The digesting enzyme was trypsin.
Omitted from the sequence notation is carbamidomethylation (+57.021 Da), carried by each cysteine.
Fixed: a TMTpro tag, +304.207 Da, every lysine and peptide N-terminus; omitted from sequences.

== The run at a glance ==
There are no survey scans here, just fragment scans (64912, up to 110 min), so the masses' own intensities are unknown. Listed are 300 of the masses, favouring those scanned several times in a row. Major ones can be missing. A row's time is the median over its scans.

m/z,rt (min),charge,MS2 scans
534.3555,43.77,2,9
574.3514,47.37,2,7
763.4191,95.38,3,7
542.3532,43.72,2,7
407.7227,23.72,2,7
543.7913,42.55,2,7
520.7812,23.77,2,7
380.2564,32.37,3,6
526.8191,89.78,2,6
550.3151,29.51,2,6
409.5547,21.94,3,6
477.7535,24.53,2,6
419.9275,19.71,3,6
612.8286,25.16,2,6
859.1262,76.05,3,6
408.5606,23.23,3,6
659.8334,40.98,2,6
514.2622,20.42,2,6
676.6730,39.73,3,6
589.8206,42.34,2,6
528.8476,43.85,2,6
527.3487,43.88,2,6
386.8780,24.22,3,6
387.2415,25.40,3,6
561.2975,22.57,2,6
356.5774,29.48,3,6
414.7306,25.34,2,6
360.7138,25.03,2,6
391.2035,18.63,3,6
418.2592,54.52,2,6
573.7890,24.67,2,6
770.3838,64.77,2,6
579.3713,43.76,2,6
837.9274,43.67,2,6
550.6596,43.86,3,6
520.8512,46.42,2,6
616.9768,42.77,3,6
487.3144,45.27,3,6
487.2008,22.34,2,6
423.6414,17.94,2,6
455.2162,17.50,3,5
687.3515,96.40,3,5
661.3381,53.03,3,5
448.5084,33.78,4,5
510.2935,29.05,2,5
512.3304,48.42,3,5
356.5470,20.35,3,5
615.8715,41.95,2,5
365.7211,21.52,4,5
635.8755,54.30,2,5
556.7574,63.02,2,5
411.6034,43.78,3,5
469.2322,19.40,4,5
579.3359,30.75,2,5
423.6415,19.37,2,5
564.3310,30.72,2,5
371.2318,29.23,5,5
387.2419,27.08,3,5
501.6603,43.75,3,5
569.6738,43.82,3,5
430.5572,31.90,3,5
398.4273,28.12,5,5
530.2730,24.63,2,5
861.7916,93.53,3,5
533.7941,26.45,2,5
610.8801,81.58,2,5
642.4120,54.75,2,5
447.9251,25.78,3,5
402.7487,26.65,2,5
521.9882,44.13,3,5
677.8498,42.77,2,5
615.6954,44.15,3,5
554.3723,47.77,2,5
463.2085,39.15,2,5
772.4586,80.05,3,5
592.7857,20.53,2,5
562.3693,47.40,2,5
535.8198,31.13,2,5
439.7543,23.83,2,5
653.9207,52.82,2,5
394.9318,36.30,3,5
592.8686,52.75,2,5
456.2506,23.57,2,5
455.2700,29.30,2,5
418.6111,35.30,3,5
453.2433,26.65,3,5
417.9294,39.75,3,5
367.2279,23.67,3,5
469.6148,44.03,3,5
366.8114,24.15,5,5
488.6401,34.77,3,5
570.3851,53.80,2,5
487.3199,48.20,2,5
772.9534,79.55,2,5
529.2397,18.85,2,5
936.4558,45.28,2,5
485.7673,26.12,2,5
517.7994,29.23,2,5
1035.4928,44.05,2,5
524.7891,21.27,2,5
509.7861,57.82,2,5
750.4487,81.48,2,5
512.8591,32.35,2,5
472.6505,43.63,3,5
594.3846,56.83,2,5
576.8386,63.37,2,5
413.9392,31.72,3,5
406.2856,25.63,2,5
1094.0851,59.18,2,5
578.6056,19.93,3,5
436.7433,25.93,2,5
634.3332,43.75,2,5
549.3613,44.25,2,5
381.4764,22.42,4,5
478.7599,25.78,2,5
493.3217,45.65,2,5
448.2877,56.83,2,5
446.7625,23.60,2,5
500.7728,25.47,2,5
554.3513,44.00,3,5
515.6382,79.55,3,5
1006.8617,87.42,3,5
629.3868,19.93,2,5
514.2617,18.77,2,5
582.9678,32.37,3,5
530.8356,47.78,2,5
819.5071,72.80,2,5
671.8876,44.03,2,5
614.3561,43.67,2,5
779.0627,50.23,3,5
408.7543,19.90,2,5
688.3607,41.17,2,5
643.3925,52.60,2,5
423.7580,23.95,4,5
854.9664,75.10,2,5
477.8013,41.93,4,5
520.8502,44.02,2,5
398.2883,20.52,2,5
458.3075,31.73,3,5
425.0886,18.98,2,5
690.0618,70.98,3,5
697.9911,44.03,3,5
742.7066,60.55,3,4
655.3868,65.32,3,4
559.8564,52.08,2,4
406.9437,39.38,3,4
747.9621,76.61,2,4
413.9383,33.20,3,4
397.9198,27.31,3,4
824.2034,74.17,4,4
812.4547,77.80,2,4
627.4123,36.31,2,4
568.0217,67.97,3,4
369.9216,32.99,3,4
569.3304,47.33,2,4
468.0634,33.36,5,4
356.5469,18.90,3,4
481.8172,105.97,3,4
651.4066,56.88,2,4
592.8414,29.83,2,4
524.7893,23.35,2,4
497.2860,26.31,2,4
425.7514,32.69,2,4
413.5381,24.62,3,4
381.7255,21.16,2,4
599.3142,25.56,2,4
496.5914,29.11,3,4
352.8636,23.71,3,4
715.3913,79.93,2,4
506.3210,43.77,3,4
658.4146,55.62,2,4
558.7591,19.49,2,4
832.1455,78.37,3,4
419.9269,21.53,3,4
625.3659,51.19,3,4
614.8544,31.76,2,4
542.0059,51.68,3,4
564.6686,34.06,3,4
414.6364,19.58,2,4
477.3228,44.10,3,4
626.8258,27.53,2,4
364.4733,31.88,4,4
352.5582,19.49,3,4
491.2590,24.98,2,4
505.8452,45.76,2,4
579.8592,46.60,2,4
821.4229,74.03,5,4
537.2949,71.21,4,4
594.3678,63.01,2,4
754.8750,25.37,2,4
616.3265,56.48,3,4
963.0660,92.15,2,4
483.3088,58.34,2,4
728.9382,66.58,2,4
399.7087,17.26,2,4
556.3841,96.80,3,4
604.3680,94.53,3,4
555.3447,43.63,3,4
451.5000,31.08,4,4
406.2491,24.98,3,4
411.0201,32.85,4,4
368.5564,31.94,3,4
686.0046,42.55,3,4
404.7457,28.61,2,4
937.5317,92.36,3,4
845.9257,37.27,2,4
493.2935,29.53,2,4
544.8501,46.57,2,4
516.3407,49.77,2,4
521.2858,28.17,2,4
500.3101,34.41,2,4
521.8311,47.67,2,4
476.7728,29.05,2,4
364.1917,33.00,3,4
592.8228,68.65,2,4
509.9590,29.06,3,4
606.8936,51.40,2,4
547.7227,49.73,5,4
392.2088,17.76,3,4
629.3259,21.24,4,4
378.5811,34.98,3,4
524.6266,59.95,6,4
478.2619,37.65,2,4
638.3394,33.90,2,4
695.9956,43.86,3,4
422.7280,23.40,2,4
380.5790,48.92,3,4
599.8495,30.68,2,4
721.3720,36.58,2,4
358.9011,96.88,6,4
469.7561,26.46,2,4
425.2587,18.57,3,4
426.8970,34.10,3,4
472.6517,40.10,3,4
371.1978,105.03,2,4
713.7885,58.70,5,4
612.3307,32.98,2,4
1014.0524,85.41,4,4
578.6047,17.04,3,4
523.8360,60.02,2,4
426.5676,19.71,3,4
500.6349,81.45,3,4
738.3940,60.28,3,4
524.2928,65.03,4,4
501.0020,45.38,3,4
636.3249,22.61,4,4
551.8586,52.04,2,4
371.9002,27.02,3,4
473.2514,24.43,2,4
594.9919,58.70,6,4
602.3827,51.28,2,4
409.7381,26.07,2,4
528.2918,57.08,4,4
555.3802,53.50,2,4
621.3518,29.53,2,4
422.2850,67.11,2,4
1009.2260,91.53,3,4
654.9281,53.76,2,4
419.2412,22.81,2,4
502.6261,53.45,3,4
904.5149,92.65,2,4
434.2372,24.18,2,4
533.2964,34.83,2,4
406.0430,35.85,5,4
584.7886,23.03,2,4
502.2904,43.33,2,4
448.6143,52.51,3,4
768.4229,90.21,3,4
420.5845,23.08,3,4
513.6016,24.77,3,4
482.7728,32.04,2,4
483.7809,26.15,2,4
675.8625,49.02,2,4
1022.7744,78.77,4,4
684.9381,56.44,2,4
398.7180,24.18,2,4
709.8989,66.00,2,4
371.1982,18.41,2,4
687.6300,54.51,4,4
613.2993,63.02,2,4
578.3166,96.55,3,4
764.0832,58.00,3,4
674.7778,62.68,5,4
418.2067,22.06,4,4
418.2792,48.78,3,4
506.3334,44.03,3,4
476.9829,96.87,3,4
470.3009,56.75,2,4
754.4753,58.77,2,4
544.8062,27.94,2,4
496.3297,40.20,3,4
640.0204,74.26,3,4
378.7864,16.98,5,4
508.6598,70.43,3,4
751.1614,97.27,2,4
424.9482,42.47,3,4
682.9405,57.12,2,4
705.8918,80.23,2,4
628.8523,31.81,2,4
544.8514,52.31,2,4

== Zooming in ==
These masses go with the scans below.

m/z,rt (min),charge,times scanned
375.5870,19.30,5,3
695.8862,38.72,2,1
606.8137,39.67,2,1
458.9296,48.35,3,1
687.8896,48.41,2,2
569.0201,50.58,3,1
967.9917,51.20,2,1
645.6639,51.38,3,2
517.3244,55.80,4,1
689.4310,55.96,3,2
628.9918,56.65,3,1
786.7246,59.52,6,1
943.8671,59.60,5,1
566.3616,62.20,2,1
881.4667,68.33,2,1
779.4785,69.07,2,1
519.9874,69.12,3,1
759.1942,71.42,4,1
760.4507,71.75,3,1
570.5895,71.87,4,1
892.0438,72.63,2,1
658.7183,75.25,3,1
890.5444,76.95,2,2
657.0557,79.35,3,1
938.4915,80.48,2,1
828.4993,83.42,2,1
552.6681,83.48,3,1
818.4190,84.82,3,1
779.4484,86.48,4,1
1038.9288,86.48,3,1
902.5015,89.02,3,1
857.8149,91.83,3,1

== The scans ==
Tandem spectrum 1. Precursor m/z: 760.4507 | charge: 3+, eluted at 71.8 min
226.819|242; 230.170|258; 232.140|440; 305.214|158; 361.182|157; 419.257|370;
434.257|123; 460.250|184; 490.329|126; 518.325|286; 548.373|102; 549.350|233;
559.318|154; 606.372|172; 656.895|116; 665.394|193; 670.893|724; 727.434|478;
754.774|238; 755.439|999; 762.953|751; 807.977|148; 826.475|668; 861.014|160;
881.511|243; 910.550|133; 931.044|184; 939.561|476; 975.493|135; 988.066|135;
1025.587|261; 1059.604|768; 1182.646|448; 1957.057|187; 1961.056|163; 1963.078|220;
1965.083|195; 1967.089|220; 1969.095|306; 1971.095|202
Peptide matches: {"NVFKNEIAPVVVEGR": "99%"}
Identified fragments: 232.140: y2 +GR, 361.182: y3 +E, 460.250: y4 +V, 559.318: y5 +V, 755.439: y7 +PV, 826.475: y8 +A, 939.561: y9 +I, 1182.646: y11 +NE, 807.977: y12^2+ +K, 881.511: y13^2+ +F, 931.044: y14^2+ +V, 419.257: b1 +N, 518.325: b2 +V, 665.394: b3 +F, 549.350: b4^2+ +K, 606.372: b5^2+ +N, 670.893: b6^2+ +E, 727.434: b7^2+ +I, 762.953: b8^2+ +A, 861.014: b10^2+ +PV, 910.550: b11^2+ +V, 490.329: a2, 754.774: parent-NH3^3+, 305.214: tag ion

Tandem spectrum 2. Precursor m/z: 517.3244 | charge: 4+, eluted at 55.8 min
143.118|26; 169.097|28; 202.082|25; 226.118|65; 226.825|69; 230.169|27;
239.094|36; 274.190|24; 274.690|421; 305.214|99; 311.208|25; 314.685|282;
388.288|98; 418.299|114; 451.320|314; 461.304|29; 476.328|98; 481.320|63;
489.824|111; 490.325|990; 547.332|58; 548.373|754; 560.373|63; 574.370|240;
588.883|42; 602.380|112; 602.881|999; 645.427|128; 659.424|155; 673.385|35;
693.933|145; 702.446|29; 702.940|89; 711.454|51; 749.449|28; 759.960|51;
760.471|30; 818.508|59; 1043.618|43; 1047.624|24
Peptide matches: {"IEKPAGISNPK": "99%"}
Identified fragments: 451.320: y1 +K, 548.373: y2 +P, 274.690: y2^2+, 749.449: y4 +SN, 760.471: y9^2+, 418.299: b1 +I, 490.325: b3^2+ +EK, 574.370: b5^2+ +PA, 602.881: b6^2+ +G, 659.424: b7^2+ +I, 702.940: b8^2+ +S, 759.960: b9^2+ +N, 481.320: b3-H2O^2+, 693.933: b8-H2O^2+, 169.097: internal PA, 202.082: internal SN, 226.118: internal PAG, 305.214: tag ion

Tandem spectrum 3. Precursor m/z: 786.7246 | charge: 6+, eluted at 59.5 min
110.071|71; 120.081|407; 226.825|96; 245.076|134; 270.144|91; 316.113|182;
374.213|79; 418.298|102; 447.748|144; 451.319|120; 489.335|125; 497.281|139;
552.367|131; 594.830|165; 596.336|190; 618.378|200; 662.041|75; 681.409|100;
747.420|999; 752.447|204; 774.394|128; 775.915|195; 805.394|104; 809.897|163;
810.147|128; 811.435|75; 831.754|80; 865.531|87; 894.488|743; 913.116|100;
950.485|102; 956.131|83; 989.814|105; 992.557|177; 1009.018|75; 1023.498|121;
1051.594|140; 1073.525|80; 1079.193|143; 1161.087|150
Peptide matches: {"LAEEFVADEATPATTENEATPAHGEHAAPAGHHGEIAETK": "90%"}
Identified fragments: 451.319: y1 +K, 552.367: y2 +T, 681.409: y3 +E, 752.447: y4 +A, 865.531: y5 +I, 1051.594: y7 +GE, 594.830: y8^2+ +H, 775.915: y12^2+, 811.435: y13^2+ +A, 1161.087: y20^2+, 774.394: y20^3+, 831.754: y22^3+ +AT, 1079.193: y29^3+, 418.298: b1 +L, 489.335: b2 +A, 618.378: b3 +E, 747.420: b4 +E, 894.488: b5 +F, 245.076: internal DE, 270.144: internal ATP, 316.113: internal ADE, 110.071: Imm-H, 120.081: Imm-F

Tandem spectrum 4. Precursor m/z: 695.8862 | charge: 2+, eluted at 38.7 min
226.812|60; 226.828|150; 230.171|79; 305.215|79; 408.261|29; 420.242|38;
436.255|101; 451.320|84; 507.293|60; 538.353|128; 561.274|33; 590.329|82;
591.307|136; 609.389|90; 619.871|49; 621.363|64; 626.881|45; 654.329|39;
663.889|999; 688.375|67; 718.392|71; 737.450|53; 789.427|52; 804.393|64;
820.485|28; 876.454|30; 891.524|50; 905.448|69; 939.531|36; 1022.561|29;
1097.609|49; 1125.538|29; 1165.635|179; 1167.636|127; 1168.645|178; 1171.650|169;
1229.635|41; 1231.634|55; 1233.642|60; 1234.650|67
Peptide matches: {"MAM(ox)QASK": "98%"}
Identified fragments: 451.320: y1 +K, 538.353: y2 +S, 609.389: y3 +A, 737.450: y4 +Q, 436.255: b1 +M, 507.293: b2 +A, 654.329: b3 +M(ox), 820.485: y5-CH4SO, 891.524: y6-CH4SO, 590.329: b3-CH4SO, 718.392: b4-CH4SO, 789.427: b5-CH4SO, 876.454: b6-CH4SO, 408.261: a1, 663.889: parent-CH4SO^2+, 305.215: tag ion

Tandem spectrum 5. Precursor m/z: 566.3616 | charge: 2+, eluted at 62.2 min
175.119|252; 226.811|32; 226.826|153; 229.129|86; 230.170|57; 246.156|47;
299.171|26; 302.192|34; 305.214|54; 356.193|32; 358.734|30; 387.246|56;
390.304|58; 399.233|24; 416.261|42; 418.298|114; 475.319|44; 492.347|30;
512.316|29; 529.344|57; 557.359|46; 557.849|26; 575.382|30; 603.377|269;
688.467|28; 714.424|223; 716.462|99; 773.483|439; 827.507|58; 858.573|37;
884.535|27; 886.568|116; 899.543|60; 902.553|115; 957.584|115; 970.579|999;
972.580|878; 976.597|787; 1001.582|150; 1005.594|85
Peptide matches: {"LGQLGIAR": "98%"}
Identified fragments: 175.119: y1 +R, 246.156: y2 +A, 416.261: y4 +GI, 529.344: y5 +L, 714.424: y7 +GQ, 418.298: b1 +L, 475.319: b2 +G, 603.377: b3 +Q, 716.462: b4 +L, 773.483: b5 +G, 886.568: b6 +I, 229.129: y2-NH3, 399.233: y4-NH3, 512.316: y5-NH3, 390.304: a1, 575.382: a3, 688.467: a4, 858.573: a6, 557.359: parent-H2O^2+, 557.849: parent-NH3^2+, 299.171: internal GQL, 356.193: internal GQLG, 305.214: tag ion

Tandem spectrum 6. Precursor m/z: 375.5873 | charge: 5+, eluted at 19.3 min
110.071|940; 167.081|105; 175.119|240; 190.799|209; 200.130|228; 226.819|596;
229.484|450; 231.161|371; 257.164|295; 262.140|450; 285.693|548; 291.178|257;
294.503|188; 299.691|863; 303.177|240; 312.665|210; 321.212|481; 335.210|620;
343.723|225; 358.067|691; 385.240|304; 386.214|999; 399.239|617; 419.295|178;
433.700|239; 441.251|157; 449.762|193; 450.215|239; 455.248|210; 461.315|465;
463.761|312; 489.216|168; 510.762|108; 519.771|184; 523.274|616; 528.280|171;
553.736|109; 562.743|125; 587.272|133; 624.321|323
Peptide matches: {"RHAQEEMTHM(ox)QR": "98%"}
Identified fragments: 175.119: y1 +R, 303.177: y2 +Q, 450.215: y3 +M(ox), 587.272: y4 +H, 461.315: b1 +R, 231.161: b1^2+, 299.691: b2^2+ +H, 200.130: b2^3+, 335.210: b3^2+ +A, 399.239: b4^2+ +Q, 463.761: b5^2+ +E, 528.280: b6^2+ +E, 386.214: y3-CH4SO, 523.274: y4-CH4SO, 624.321: y5-CH4SO, 291.178: b2-NH3^2+, 455.248: b5-NH3^2+, 519.771: b6-NH3^2+, 110.071: Imm-H

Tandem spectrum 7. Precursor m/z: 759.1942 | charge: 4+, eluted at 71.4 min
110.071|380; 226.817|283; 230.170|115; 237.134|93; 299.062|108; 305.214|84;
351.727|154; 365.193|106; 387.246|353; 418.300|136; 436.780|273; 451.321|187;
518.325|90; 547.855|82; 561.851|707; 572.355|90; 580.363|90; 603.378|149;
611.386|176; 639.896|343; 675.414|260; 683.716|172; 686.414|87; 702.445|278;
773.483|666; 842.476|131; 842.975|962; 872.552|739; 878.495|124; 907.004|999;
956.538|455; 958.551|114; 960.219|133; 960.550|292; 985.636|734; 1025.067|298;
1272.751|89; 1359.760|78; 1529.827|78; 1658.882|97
Peptide matches: {"LAGGVAVIHVGAPSEVEMKEK": "99%"}
Identified fragments: 451.321: y1 +K, 580.363: y2 +E, 572.355: y4^2+ +MK, 1272.751: y5 +E, 686.414: y6^2+ +V, 842.975: y9^2+ +PSE, 878.495: y10^2+ +A, 907.004: y11^2+ +G, 956.538: y12^2+ +V, 1025.067: y13^2+ +H, 683.716: y13^3+, 418.300: b1 +L, 603.378: b4 +AGG, 702.445: b5 +V, 773.483: b6 +A, 872.552: b7 +V, 985.636: b8 +I, 561.851: b9^2+ +H, 611.386: b10^2+ +V, 639.896: b11^2+ +G, 675.414: b12^2+ +A, 237.134: internal HV, 365.193: internal HVGA, 110.071: Imm-H, 305.214: tag ion

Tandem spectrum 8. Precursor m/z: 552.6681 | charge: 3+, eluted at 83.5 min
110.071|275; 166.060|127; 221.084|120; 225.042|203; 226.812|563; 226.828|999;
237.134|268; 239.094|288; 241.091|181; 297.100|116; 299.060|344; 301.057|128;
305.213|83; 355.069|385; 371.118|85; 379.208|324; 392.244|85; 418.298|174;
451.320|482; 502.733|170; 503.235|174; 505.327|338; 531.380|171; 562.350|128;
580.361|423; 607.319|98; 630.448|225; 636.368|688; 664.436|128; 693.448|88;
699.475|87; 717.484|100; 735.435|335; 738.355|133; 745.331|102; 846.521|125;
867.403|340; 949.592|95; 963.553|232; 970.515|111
Peptide matches: {"SIMVLDLEK": "99%"}
Identified fragments: 451.320: y1 +K, 580.361: y2 +E, 693.448: y3 +L, 392.244: b1 +S, 505.327: b2 +I, 636.368: b3 +M, 735.435: b4 +V, 963.553: b6 +LD, 562.350: y2-H2O, 305.213: tag ion

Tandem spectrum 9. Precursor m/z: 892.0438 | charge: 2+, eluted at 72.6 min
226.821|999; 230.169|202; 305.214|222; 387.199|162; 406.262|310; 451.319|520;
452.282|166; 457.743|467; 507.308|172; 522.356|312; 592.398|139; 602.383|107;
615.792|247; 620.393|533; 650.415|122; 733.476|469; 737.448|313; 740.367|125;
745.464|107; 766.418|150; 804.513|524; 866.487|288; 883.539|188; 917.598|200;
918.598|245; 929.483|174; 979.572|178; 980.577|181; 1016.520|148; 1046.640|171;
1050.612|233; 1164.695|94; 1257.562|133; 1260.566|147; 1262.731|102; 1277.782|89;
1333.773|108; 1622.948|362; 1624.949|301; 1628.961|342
Peptide matches: {"TTLLAIESQAK": "99%"}
Identified fragments: 451.319: y1 +K, 522.356: y2 +A, 650.415: y3 +Q, 737.448: y4 +S, 866.487: y5 +E, 979.572: y6 +I, 1050.612: y7 +A, 406.262: b1 +T, 507.308: b2 +T, 620.393: b3 +L, 733.476: b4 +L, 804.513: b5 +A, 917.598: b6 +I, 1046.640: b7 +E, 602.383: b3-H2O, 592.398: a3, 305.214: tag ion, 980.577: y6 isotope
Apparently also in the isolation window: FWAGYSWQDNSDGSGAVRPDR, charge 3, m/z 892.42; its peaks: 387.199: y3, 766.418: b4, 929.483: b5, 1016.520: b6

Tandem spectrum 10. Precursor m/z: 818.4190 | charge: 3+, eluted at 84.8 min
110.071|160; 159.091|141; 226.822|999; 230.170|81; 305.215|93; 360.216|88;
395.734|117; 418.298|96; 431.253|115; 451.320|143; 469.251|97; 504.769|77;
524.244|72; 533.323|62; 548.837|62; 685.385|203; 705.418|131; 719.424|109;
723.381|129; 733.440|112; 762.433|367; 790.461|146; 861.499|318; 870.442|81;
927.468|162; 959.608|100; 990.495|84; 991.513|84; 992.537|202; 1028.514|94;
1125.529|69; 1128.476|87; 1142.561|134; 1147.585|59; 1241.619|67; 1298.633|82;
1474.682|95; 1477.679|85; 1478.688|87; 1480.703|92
Peptide matches: {"IASGEVMYGVNTGFGAFSSVR": "99%"}
Identified fragments: 723.381: y7, 870.442: y8 +F, 927.468: y9 +G, 1028.514: y10 +T, 1142.561: y11 +N, 1241.619: y12 +V, 1298.633: y13 +G, 418.298: b1 +I, 762.433: b5, 861.499: b6 +V, 992.537: b7 +M, 1125.529: y11-NH3, 305.215: tag ion

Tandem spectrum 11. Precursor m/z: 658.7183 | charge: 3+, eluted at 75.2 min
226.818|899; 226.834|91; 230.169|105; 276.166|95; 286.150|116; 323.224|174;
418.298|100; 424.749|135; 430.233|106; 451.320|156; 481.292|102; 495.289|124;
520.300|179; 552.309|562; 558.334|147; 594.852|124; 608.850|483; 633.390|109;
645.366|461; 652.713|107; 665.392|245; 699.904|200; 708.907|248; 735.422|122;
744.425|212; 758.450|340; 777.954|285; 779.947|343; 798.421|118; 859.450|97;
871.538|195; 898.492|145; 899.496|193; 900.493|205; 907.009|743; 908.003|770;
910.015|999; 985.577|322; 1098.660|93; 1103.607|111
Peptide matches: {"DRTQALNILSAAIQR": "99%"}
Identified fragments: 558.334: y5, 645.366: y6 +S, 758.450: y7 +L, 871.538: y8 +I, 985.577: y9 +N, 1098.660: y10 +L, 699.904: y13^2+ +TQA, 777.954: y14^2+ +R, 495.289: b6^2+, 1103.607: b7 +N, 552.309: b7^2+, 608.850: b8^2+ +I, 665.392: b9^2+ +L, 708.907: b10^2+ +S, 744.425: b11^2+ +A, 779.947: b12^2+ +A, 286.150: y2-NH3, 859.450: b5-NH3, 430.233: b5-NH3^2+, 735.422: b11-H2O^2+, 652.713: parent-H2O^3+

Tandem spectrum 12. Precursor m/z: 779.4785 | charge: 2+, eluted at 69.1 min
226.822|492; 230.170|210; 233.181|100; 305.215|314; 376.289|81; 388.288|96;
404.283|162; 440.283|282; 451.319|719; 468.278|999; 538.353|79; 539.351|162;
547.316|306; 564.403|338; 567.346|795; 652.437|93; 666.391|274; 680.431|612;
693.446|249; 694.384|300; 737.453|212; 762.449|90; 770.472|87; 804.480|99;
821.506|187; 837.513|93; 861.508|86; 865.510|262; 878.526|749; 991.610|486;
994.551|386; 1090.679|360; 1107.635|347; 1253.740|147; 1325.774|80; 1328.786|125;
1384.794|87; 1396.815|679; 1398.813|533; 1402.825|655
Peptide matches: {"YVLGQELK": "99%"}
Identified fragments: 451.319: y1 +K, 564.403: y2 +L, 693.446: y3 +E, 821.506: y4 +Q, 878.526: y5 +G, 991.610: y6 +L, 1090.679: y7 +V, 468.278: b1 +Y, 567.346: b2 +V, 680.431: b3 +L, 737.453: b4 +G, 865.510: b5 +Q, 994.551: b6 +E, 1107.635: b7 +L, 804.480: y4-NH3, 440.283: a1, 539.351: a2, 652.437: a3, 837.513: a5, 770.472: parent-H2O^2+, 305.215: tag ion

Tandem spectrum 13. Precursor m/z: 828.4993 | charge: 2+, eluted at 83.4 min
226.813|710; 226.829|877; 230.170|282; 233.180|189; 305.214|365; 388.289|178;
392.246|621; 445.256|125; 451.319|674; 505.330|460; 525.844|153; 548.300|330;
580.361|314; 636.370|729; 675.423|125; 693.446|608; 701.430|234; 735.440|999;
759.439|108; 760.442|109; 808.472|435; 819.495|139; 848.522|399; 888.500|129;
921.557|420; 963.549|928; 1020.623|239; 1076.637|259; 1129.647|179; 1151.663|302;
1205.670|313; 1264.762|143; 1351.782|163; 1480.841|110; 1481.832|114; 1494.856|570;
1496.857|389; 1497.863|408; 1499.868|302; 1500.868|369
Same neutral mass as scan 8, in a different charge state and at about the same time. The peaks in common include that scan's b1, b2, b3, b4, b6, y1, y2 and y3.
Peptide matches: {"SIMVLDLEK": "99%"}
Identified fragments: 451.319: y1 +K, 580.361: y2 +E, 693.446: y3 +L, 808.472: y4 +D, 921.557: y5 +L, 1020.623: y6 +V, 1151.663: y7 +M, 392.246: b1 +S, 505.330: b2 +I, 636.370: b3 +M, 735.440: b4 +V, 848.522: b5 +L, 963.549: b6 +D, 1076.637: b7 +L, 1205.670: b8 +E, 819.495: parent-H2O^2+, 305.214: tag ion

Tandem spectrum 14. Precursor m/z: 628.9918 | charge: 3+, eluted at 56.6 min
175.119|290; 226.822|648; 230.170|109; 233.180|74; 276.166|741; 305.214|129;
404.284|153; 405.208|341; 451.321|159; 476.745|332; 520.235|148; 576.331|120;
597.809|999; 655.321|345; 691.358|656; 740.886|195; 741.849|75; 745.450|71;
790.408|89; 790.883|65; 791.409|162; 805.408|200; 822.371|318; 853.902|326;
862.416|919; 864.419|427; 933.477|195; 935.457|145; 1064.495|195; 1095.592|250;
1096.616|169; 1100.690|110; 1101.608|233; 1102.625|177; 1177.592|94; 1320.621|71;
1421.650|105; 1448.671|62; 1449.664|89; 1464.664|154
Peptide matches: {"VGDDIEIYRDETR": "99%"}
Identified fragments: 175.119: y1 +R, 276.166: y2 +T, 405.208: y3 +E, 520.235: y4 +D, 476.745: y7^2+ +IYR, 597.809: y9^2+ +IE, 655.321: y10^2+ +D, 404.284: b1 +V, 576.331: b3 +GD, 691.358: b4 +D, 933.477: b6 +IE, 740.886: b10^2+, 805.408: b11^2+ +E, 822.371: y6-NH3, 935.457: y7-NH3, 1064.495: y8-NH3, 1177.592: y9-NH3, 1464.664: y12-NH3, 305.214: tag ion

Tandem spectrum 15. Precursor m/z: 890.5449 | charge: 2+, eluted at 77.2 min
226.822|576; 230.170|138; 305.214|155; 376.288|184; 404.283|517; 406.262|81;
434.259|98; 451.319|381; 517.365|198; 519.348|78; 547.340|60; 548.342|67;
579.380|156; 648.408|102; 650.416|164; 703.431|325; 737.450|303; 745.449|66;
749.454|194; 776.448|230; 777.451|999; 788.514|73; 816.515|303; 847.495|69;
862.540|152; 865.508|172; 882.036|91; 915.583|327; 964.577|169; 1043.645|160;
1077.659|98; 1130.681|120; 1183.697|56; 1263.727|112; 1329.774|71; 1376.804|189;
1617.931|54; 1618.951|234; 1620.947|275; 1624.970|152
Peptide matches: {"VLGEIVQSAQK": "99%"}
Identified fragments: 451.319: y1 +K, 579.380: y2 +Q, 650.416: y3 +A, 737.450: y4 +S, 865.508: y5 +Q, 964.577: y6 +V, 1077.659: y7 +I, 1263.727: y9 +GE, 1376.804: y10 +L, 404.283: b1 +V, 517.365: b2 +L, 703.431: b4 +GE, 816.515: b5 +I, 915.583: b6 +V, 1043.645: b7 +Q, 1130.681: b8 +S, 1329.774: b10 +AQ, 847.495: y5-H2O, 1183.697: b9-H2O, 376.288: a1, 882.036: parent-NH3^2+, 305.214: tag ion

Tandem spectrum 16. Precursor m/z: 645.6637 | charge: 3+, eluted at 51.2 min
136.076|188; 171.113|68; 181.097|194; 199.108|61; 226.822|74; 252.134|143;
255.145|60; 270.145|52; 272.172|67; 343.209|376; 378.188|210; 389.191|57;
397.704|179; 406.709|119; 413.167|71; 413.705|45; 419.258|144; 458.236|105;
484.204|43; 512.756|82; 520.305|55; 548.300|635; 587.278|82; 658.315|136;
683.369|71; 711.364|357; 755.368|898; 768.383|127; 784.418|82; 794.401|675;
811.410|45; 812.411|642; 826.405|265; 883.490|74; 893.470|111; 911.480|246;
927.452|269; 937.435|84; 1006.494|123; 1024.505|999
Peptide matches: {"NEYTVPTAPAEDAPR": "99%"}
Identified fragments: 272.172: y2 +PR, 343.209: y3 +A, 458.236: y4 +D, 587.278: y5 +E, 658.315: y6 +A, 755.368: y7 +P, 378.188: y7^2+, 826.405: y8 +A, 413.705: y8^2+, 927.452: y9 +T, 1024.505: y10 +P, 512.756: y10^2+, 419.258: b1 +N, 548.300: b2 +E, 711.364: b3 +Y, 812.411: b4 +T, 911.480: b5 +V, 255.145: y2-NH3, 1006.494: y10-H2O, 794.401: b4-H2O, 893.470: b5-H2O, 520.305: a2, 683.369: a3, 784.418: a4, 883.490: a5, 171.113: internal PT-CO, 181.097: internal PT-H2O, 199.108: internal PT, 252.134: internal PTA-H2O, 270.145: internal PTA, 413.167: internal PAED, 484.204: internal PAEDA, 136.076: Imm-Y

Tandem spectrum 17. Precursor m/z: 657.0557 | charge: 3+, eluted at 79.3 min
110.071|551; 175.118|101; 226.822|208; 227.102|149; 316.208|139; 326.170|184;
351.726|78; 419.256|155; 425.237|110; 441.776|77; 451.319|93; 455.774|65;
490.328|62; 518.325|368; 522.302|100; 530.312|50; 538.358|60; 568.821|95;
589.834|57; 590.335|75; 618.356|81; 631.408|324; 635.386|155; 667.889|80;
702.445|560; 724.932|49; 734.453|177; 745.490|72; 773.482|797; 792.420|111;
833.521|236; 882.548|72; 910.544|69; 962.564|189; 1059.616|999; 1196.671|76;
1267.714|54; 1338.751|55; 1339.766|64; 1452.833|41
Peptide matches: {"NVLAAHPEVVIYALR": "99%"}
Identified fragments: 175.118: y1 +R, 522.302: y4 +YAL, 635.386: y5 +I, 734.453: y6 +V, 833.521: y7 +V, 962.564: y8 +E, 1059.616: y9 +P, 530.312: y9^2+, 1196.671: y10 +H, 1267.714: y11 +A, 1338.751: y12 +A, 419.256: b1 +N, 518.325: b2 +V, 631.408: b3 +L, 702.445: b4 +A, 773.482: b5 +A, 910.544: b6 +H, 455.774: b6^2+, 568.821: b8^2+ +PE, 618.356: b9^2+ +V, 667.889: b10^2+ +V, 589.834: y10-H2O^2+, 490.328: a2, 745.490: a5, 882.548: a6, 227.102: internal PE, 326.170: internal PEV, 425.237: internal PEVV, 110.071: Imm-H, 590.335: y10-H2O^2+ isotope

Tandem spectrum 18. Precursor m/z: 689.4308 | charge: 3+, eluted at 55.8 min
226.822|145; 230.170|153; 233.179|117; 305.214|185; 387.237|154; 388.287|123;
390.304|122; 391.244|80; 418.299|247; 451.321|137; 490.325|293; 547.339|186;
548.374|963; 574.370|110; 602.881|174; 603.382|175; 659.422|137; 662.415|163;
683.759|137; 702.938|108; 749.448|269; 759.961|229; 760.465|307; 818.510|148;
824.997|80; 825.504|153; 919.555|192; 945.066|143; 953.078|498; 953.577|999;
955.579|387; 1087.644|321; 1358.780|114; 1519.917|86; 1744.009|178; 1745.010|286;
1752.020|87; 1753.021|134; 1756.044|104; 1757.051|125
Same neutral mass as scan 2, at another charge and at about the same time. Shared peaks include that scan's b5^2+, b6^2+, b7^2+, b8^2+, b9^2+, y1, y2 and y4.
Peptide matches: {"IEKPAGISNPK": "99%"}
Identified fragments: 451.321: y1 +K, 548.374: y2 +P, 662.415: y3 +N, 749.448: y4 +S, 919.555: y6 +GI, 1087.644: y8 +PA, 824.997: y10^2+ +EK, 418.299: b1 +I, 547.339: b2 +E, 490.325: b3^2+ +K, 574.370: b5^2+ +PA, 602.881: b6^2+ +G, 659.422: b7^2+ +I, 702.938: b8^2+ +S, 759.961: b9^2+ +N, 390.304: a1, 683.759: parent-NH3^3+, 305.214: tag ion, 603.382: b6^2+ isotope, 760.465: b9^2+ isotope, 825.504: y10^2+ isotope

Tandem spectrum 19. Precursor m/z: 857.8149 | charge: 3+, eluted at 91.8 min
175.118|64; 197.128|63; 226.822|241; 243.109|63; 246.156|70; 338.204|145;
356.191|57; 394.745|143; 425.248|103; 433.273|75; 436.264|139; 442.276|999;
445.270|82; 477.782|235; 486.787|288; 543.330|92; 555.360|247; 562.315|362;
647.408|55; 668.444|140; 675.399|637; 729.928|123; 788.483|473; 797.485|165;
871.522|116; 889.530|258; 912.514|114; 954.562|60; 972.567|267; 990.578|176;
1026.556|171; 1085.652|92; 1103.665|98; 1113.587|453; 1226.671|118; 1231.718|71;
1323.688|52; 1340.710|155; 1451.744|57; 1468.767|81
Peptide matches: {"QELLTTLQNLSNDELLPVAR": "99%"}
Identified fragments: 175.118: y1 +R, 246.156: y2 +A, 442.276: y4 +PV, 555.360: y5 +L, 668.444: y6 +L, 797.485: y7 +E, 912.514: y8 +D, 1026.556: y9 +N, 1113.587: y10 +S, 1226.671: y11 +L, 1340.710: y12 +N, 1468.767: y13 +Q, 433.273: b1 +Q, 562.315: b2 +E, 675.399: b3 +L, 788.483: b4 +L, 889.530: b5 +T, 990.578: b6 +T, 1103.665: b7 +L, 1231.718: b8 +Q, 425.248: y4-NH3, 1323.688: y12-NH3, 1451.744: y13-NH3, 871.522: b5-H2O, 972.567: b6-H2O, 1085.652: b7-H2O, 647.408: a3, 197.128: internal PV, 243.109: internal QN, 356.191: internal LQN

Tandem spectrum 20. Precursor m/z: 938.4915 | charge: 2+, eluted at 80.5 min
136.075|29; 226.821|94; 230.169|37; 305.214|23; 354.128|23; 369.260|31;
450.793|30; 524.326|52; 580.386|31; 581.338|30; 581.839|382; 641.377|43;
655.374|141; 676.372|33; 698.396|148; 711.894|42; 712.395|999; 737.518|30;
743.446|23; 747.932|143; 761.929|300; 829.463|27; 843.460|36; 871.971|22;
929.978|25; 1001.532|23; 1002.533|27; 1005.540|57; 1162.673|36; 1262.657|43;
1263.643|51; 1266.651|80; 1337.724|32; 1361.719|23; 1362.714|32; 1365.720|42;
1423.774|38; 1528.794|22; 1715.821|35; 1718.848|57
Peptide matches: {"KYFDFNVYGD": "99%"}
Identified fragments: 354.128: y3 +YGD, 737.518: b1 +K, 1162.673: b4 +YFD, 655.374: b5^2+ +F, 1423.774: b6 +N, 712.395: b6^2+, 761.929: b7^2+ +V, 843.460: b8^2+ +Y, 871.971: b9^2+ +G, 929.978: parent-NH3^2+, 136.075: Imm-Y, 305.214: tag ion

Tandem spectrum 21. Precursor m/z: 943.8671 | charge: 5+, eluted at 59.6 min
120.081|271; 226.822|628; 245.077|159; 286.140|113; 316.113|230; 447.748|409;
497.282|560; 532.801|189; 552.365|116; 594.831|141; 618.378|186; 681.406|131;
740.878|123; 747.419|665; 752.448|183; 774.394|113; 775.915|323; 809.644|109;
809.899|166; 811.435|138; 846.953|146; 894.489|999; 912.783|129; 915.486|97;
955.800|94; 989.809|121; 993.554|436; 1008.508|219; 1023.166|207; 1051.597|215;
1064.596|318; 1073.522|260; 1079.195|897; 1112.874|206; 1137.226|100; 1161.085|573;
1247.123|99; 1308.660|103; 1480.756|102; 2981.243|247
The same neutral mass as scan 3, in a different charge state and at about the same time. Shared peaks include that scan's y4, y7, y8^2+, y12^2+, y13^2+, y20^2+, y20^3+ and y29^3+.
Peptide matches: {"LAEEFVADEATPATTENEATPAHGEHAAPAGHHGEIAETK": "99%"}
Identified fragments: 552.365: y2 +TK, 681.406: y3 +E, 752.448: y4 +A, 1051.597: y7 +GEI, 594.831: y8^2+ +H, 775.915: y12^2+, 811.435: y13^2+ +A, 846.953: y14^2+ +A, 915.486: y15^2+ +H, 1008.508: y17^2+ +GE, 1161.085: y20^2+ +PAH, 774.394: y20^3+, 1247.123: y22^2+ +AT, 912.783: y24^3+ +NE, 955.800: y25^3+ +E, 1023.166: y27^3+ +TT, 1079.195: y29^3+ +PA, 1112.874: y30^3+ +T, 618.378: b3 +LAE, 747.419: b4 +E, 894.489: b5 +F, 993.554: b6 +V, 1064.596: b7 +A, 1308.660: b9 +DE, 1480.756: b11 +AT, 245.077: internal DE, 286.140: internal VAD, 316.113: internal ADE, 120.081: Imm-F

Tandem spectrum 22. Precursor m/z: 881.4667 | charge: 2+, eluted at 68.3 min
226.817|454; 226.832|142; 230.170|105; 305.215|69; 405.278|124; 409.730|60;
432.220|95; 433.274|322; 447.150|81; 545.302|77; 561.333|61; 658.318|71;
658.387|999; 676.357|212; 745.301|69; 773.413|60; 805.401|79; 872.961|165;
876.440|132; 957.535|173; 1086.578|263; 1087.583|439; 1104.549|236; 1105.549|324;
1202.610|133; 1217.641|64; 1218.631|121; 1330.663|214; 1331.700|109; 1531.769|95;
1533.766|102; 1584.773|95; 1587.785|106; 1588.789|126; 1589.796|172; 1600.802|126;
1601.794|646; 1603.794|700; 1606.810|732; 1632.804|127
Peptide matches: {"QQDEALDLLQER": "99%"}
Identified fragments: 432.220: y3 +QER, 545.302: y4 +L, 658.387: y5 +L, 773.413: y6 +D, 957.535: y8 +AL, 1086.578: y9 +E, 433.274: b1 +Q, 561.333: b2 +Q, 676.357: b3 +D, 805.401: b4 +E, 876.440: b5 +A, 1104.549: b7 +LD, 1217.641: b8 +L, 405.278: a1, 872.961: parent-NH3^2+, 305.215: tag ion, 1105.549: b7 isotope

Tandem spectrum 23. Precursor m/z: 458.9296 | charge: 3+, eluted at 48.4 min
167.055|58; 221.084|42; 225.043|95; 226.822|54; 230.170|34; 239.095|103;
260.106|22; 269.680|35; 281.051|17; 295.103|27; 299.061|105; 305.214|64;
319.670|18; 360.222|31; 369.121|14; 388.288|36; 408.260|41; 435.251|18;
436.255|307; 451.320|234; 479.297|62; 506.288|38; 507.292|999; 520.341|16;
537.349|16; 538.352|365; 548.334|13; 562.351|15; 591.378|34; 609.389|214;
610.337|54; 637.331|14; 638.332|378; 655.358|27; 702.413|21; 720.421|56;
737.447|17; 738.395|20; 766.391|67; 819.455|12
Relative to scan 4, the neutral mass is about 15.99 Da lighter. The peaks in common include scan 4's b1, b2, y1, y2, y3 and y4. Shifted by that mass: that scan's b3 to 638.332.
Peptide matches: {"MAMQASK": "99%"}
Identified fragments: 451.320: y1 +K, 538.352: y2 +S, 269.680: y2^2+, 609.389: y3 +A, 737.447: y4 +Q, 436.255: b1 +M, 507.292: b2 +A, 638.332: b3 +M, 766.391: b4 +Q, 520.341: y2-H2O, 591.378: y3-H2O, 720.421: y4-NH3, 360.222: y4-H2O^2+, 408.260: a1, 479.297: a2, 610.337: a3, 738.395: a4, 260.106: internal MQ, 305.214: tag ion

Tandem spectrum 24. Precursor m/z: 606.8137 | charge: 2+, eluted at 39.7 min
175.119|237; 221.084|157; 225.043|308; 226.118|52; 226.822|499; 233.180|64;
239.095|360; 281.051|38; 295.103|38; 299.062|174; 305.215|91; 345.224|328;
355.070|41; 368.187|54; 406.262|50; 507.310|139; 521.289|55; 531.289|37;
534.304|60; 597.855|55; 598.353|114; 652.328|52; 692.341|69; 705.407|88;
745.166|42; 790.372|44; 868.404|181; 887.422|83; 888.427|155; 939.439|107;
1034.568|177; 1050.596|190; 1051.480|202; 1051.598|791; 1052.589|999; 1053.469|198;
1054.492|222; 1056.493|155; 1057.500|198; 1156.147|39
Peptide matches: {"SEMTN(deam)AVR": "70%", "none of these": "30%"}
Identified fragments: 175.119: y1 +R, 345.224: y3 +AV, 692.341: y6 +MTN(deam), 521.289: b2 +SE, 652.328: b3 +M, 868.404: b5 +TN(deam), 939.439: b6 +A, 305.215: tag ion

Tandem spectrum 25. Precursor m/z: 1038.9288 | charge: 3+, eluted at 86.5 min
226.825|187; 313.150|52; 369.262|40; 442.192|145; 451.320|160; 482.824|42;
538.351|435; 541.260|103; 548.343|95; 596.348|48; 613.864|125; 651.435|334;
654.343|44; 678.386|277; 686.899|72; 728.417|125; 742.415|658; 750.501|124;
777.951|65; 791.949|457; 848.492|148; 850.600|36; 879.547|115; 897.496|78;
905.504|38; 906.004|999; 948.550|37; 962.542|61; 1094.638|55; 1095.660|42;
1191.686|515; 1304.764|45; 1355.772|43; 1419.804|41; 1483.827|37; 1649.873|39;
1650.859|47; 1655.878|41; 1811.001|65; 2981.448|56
Peptide matches: {"KINMMEQVLDIPSQEVISK": "99%"}
Identified fragments: 451.320: y1 +K, 538.351: y2 +S, 651.435: y3 +I, 750.501: y4 +V, 879.547: y5 +E, 1094.638: y7 +SQ, 1191.686: y8 +P, 596.348: y8^2+, 1304.764: y9 +I, 1419.804: y10 +D, 369.262: b1^2+ +K, 850.600: b2 +I, 482.824: b3^2+ +N, 548.343: b4^2+ +M, 613.864: b5^2+ +M, 1355.772: b6 +E, 678.386: b6^2+, 1483.827: b7 +Q, 742.415: b7^2+, 791.949: b8^2+ +V, 848.492: b9^2+ +L, 1811.001: b10 +D, 906.004: b10^2+, 962.542: b11^2+ +I, 897.496: b10-NH3^2+, 313.150: internal PSQ, 442.192: internal PSQE, 541.260: internal PSQEV, 654.343: internal PSQEVI

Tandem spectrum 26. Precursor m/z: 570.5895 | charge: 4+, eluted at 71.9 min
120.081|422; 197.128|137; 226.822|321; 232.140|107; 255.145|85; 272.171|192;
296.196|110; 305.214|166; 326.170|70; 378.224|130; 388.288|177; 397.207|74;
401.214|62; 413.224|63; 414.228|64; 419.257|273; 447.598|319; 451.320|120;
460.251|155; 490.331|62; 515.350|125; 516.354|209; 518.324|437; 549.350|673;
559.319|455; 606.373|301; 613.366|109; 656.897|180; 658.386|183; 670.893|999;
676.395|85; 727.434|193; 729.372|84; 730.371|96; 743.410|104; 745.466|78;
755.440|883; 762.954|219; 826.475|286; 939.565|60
Same neutral mass as scan 1, at another charge and at about the same time. Recurring here: scan 1's b7^2+, b8^2+, y2, y4, y5, y7, y8 and y9.
Peptide matches: {"NVFKNEIAPVVVEGR": "99%"}
Identified fragments: 232.140: y2 +GR, 460.251: y4 +VE, 559.319: y5 +V, 658.386: y6 +V, 755.440: y7 +P, 378.224: y7^2+, 826.475: y8 +A, 939.565: y9 +I, 419.257: b1 +N, 518.324: b2 +V, 549.350: b4^2+ +FK, 606.373: b5^2+ +N, 670.893: b6^2+ +E, 727.434: b7^2+ +I, 762.954: b8^2+ +A, 490.331: a2, 197.128: internal PV, 296.196: internal PVV, 676.395: internal KNE, 120.081: Imm-F, 305.214: tag ion

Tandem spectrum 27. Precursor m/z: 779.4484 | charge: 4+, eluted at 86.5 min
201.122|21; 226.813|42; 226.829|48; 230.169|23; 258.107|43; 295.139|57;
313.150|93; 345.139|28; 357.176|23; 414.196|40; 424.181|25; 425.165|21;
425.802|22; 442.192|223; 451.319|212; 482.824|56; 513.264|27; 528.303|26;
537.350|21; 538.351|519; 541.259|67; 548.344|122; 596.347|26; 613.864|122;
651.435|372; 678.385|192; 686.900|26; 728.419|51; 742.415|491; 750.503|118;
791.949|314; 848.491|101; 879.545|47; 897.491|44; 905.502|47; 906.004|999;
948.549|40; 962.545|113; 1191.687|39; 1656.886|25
Same neutral mass as scan 25, in a different charge state and at about the same time. Shared peaks include that scan's b11^2+, y1, y2, y3, y4, y5, y8 and y8^2+.
Peptide matches: {"KINMMEQVLDIPSQEVISK": "99%"}
Identified fragments: 451.319: y1 +K, 538.351: y2 +S, 651.435: y3 +I, 750.503: y4 +V, 879.545: y5 +E, 1191.687: y8 +PSQ, 596.347: y8^2+, 425.802: b2^2+ +KI, 482.824: b3^2+ +N, 548.344: b4^2+ +M, 613.864: b5^2+ +M, 678.385: b6^2+ +E, 742.415: b7^2+ +Q, 791.949: b8^2+ +V, 848.491: b9^2+ +L, 906.004: b10^2+ +D, 962.545: b11^2+ +I, 897.491: b10-NH3^2+, 201.122: internal IS, 258.107: internal EQ, 295.139: internal PSQ-H2O, 313.150: internal PSQ, 345.139: internal SQE, 357.176: internal EQV, 442.192: internal PSQE, 541.259: internal PSQEV

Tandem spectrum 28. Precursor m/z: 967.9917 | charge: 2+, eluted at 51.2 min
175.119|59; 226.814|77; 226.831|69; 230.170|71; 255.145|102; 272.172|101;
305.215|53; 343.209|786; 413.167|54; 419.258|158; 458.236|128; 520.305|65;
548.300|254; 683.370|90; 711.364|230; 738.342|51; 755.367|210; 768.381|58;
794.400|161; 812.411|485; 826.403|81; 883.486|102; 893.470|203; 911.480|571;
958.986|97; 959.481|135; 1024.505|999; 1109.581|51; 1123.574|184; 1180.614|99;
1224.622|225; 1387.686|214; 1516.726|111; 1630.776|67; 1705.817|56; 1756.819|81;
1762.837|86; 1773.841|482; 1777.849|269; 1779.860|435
Same neutral mass as scan 16, at another charge and at about the same time. Recurring here: that scan's b4, b5, y2, y3, y4, y7, y8 and y10.
Peptide matches: {"NEYTVPTAPAEDAPR": "99%"}
Identified fragments: 175.119: y1 +R, 272.172: y2 +P, 343.209: y3 +A, 458.236: y4 +D, 755.367: y7 +PAE, 826.403: y8 +A, 1024.505: y10 +PT, 1123.574: y11 +V, 1224.622: y12 +T, 1387.686: y13 +Y, 1516.726: y14 +E, 419.258: b1 +N, 548.300: b2 +E, 711.364: b3 +Y, 812.411: b4 +T, 911.480: b5 +V, 1109.581: b7 +PT, 1180.614: b8 +A, 255.145: y2-NH3, 738.342: y7-NH3, 794.400: b4-H2O, 893.470: b5-H2O, 520.305: a2, 683.370: a3, 883.486: a5, 958.986: parent-H2O^2+, 959.481: parent-NH3^2+, 413.167: internal PAED, 305.215: tag ion

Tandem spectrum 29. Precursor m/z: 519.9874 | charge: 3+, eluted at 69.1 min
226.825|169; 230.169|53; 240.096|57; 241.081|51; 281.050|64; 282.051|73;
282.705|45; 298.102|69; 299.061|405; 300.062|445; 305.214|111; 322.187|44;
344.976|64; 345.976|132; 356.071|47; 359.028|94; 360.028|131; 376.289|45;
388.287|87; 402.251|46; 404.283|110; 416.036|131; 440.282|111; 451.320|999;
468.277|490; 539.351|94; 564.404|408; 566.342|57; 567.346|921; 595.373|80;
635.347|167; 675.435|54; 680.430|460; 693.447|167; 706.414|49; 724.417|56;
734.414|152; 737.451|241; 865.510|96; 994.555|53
Same neutral mass as scan 12, at another charge and at about the same time. Shared peaks include scan 12's b2, b3, b4, b5, b6, y1, y2 and y3.
Peptide matches: {"YVLGQELK": "99%"}
Identified fragments: 451.320: y1 +K, 564.404: y2 +L, 282.705: y2^2+, 693.447: y3 +E, 468.277: b1 +Y, 567.346: b2 +V, 680.430: b3 +L, 737.451: b4 +G, 865.510: b5 +Q, 994.555: b6 +E, 675.435: y3-H2O, 402.251: y4-H2O^2+, 440.282: a1, 539.351: a2, 305.214: tag ion

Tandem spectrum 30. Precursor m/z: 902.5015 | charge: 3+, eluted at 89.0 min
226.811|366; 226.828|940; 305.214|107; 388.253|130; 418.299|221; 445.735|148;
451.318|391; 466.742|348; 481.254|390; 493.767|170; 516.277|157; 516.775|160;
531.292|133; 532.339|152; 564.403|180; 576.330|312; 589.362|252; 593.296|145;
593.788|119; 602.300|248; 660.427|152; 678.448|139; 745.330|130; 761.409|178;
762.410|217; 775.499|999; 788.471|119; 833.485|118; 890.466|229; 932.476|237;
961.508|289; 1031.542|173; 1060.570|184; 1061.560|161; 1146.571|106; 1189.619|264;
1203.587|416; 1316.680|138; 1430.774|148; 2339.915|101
Peptide matches: {"DGVWQAVEIQSWNIPNIK": "99%"}
Identified fragments: 451.318: y1 +K, 564.403: y2 +I, 678.448: y3 +N, 775.499: y4 +P, 388.253: y4^2+, 576.330: b3 +DGV, 762.410: b4 +W, 890.466: b5 +Q, 961.508: b6 +A, 1060.570: b7 +V, 1189.619: b8 +E, 1430.774: b10 +IQ, 305.214: tag ion

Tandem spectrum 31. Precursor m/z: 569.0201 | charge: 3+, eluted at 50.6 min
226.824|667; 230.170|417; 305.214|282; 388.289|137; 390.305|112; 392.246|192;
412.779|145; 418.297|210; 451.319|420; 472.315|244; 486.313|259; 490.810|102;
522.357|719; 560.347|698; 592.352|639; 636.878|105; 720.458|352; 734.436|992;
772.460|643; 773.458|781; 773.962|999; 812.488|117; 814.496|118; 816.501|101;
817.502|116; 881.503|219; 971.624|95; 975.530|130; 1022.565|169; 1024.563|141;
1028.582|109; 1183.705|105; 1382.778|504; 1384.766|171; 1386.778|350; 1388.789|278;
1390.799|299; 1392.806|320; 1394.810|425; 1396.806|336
Peptide matches: {"SKFPDAK": "99%"}
Identified fragments: 451.319: y1 +K, 522.357: y2 +A, 734.436: y4 +PD, 881.503: y5 +F, 392.246: b1 +S, 412.779: b2^2+ +K, 971.624: b3 +F, 486.313: b3^2+, 1183.705: b5 +PD, 592.352: b5^2+, 305.214: tag ion

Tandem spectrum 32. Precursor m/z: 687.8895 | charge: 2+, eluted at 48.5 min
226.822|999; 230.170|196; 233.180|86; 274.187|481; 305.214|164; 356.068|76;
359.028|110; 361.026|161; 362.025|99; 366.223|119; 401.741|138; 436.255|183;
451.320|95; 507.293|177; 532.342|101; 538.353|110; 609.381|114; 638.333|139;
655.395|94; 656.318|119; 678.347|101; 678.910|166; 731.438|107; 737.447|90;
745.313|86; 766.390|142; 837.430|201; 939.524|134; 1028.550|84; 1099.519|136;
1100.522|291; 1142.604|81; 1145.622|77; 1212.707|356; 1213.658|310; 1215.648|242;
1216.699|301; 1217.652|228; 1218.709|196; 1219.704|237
Same neutral mass as scan 23, in a different charge state and at about the same time. Recurring here: that scan's b1, b2, b3, b4, y1, y2 and y4.
Peptide matches: {"MAMQASK": "99%"}
Identified fragments: 451.320: y1 +K, 538.353: y2 +S, 737.447: y4 +QA, 939.524: y6 +AM, 436.255: b1 +M, 507.293: b2 +A, 638.333: b3 +M, 766.390: b4 +Q, 837.430: b5 +A, 305.214: tag ion

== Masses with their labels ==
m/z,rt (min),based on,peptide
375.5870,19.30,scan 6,RHAQEEMTHM(ox)QR
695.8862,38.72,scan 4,MAM(ox)QASK
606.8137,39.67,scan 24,SEMTN(deam)AVR (uncertain)
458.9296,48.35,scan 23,MAMQASK
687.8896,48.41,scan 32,MAMQASK
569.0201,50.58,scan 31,SKFPDAK
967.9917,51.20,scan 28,NEYTVPTAPAEDAPR
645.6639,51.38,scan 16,NEYTVPTAPAEDAPR
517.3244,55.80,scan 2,IEKPAGISNPK
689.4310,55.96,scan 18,IEKPAGISNPK
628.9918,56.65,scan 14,VGDDIEIYRDETR
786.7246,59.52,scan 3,LAEEFVADEATPATTENEATPAHGEHAAPAGHHGEIAETK
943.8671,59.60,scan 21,LAEEFVADEATPATTENEATPAHGEHAAPAGHHGEIAETK
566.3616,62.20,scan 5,LGQLGIAR
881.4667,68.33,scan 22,QQDEALDLLQER
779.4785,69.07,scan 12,YVLGQELK
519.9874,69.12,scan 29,YVLGQELK
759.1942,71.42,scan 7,LAGGVAVIHVGAPSEVEMKEK
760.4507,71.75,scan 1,NVFKNEIAPVVVEGR
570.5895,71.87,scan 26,NVFKNEIAPVVVEGR
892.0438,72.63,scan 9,TTLLAIESQAK
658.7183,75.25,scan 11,DRTQALNILSAAIQR
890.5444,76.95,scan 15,VLGEIVQSAQK
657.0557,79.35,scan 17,NVLAAHPEVVIYALR
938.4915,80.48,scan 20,KYFDFNVYGD
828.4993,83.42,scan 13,SIMVLDLEK
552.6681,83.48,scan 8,SIMVLDLEK
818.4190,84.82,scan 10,IASGEVMYGVNTGFGAFSSVR
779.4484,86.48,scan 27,KINMMEQVLDIPSQEVISK
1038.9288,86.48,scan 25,KINMMEQVLDIPSQEVISK
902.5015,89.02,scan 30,DGVWQAVEIQSWNIPNIK
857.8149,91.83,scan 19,QELLTTLQNLSNDELLPVAR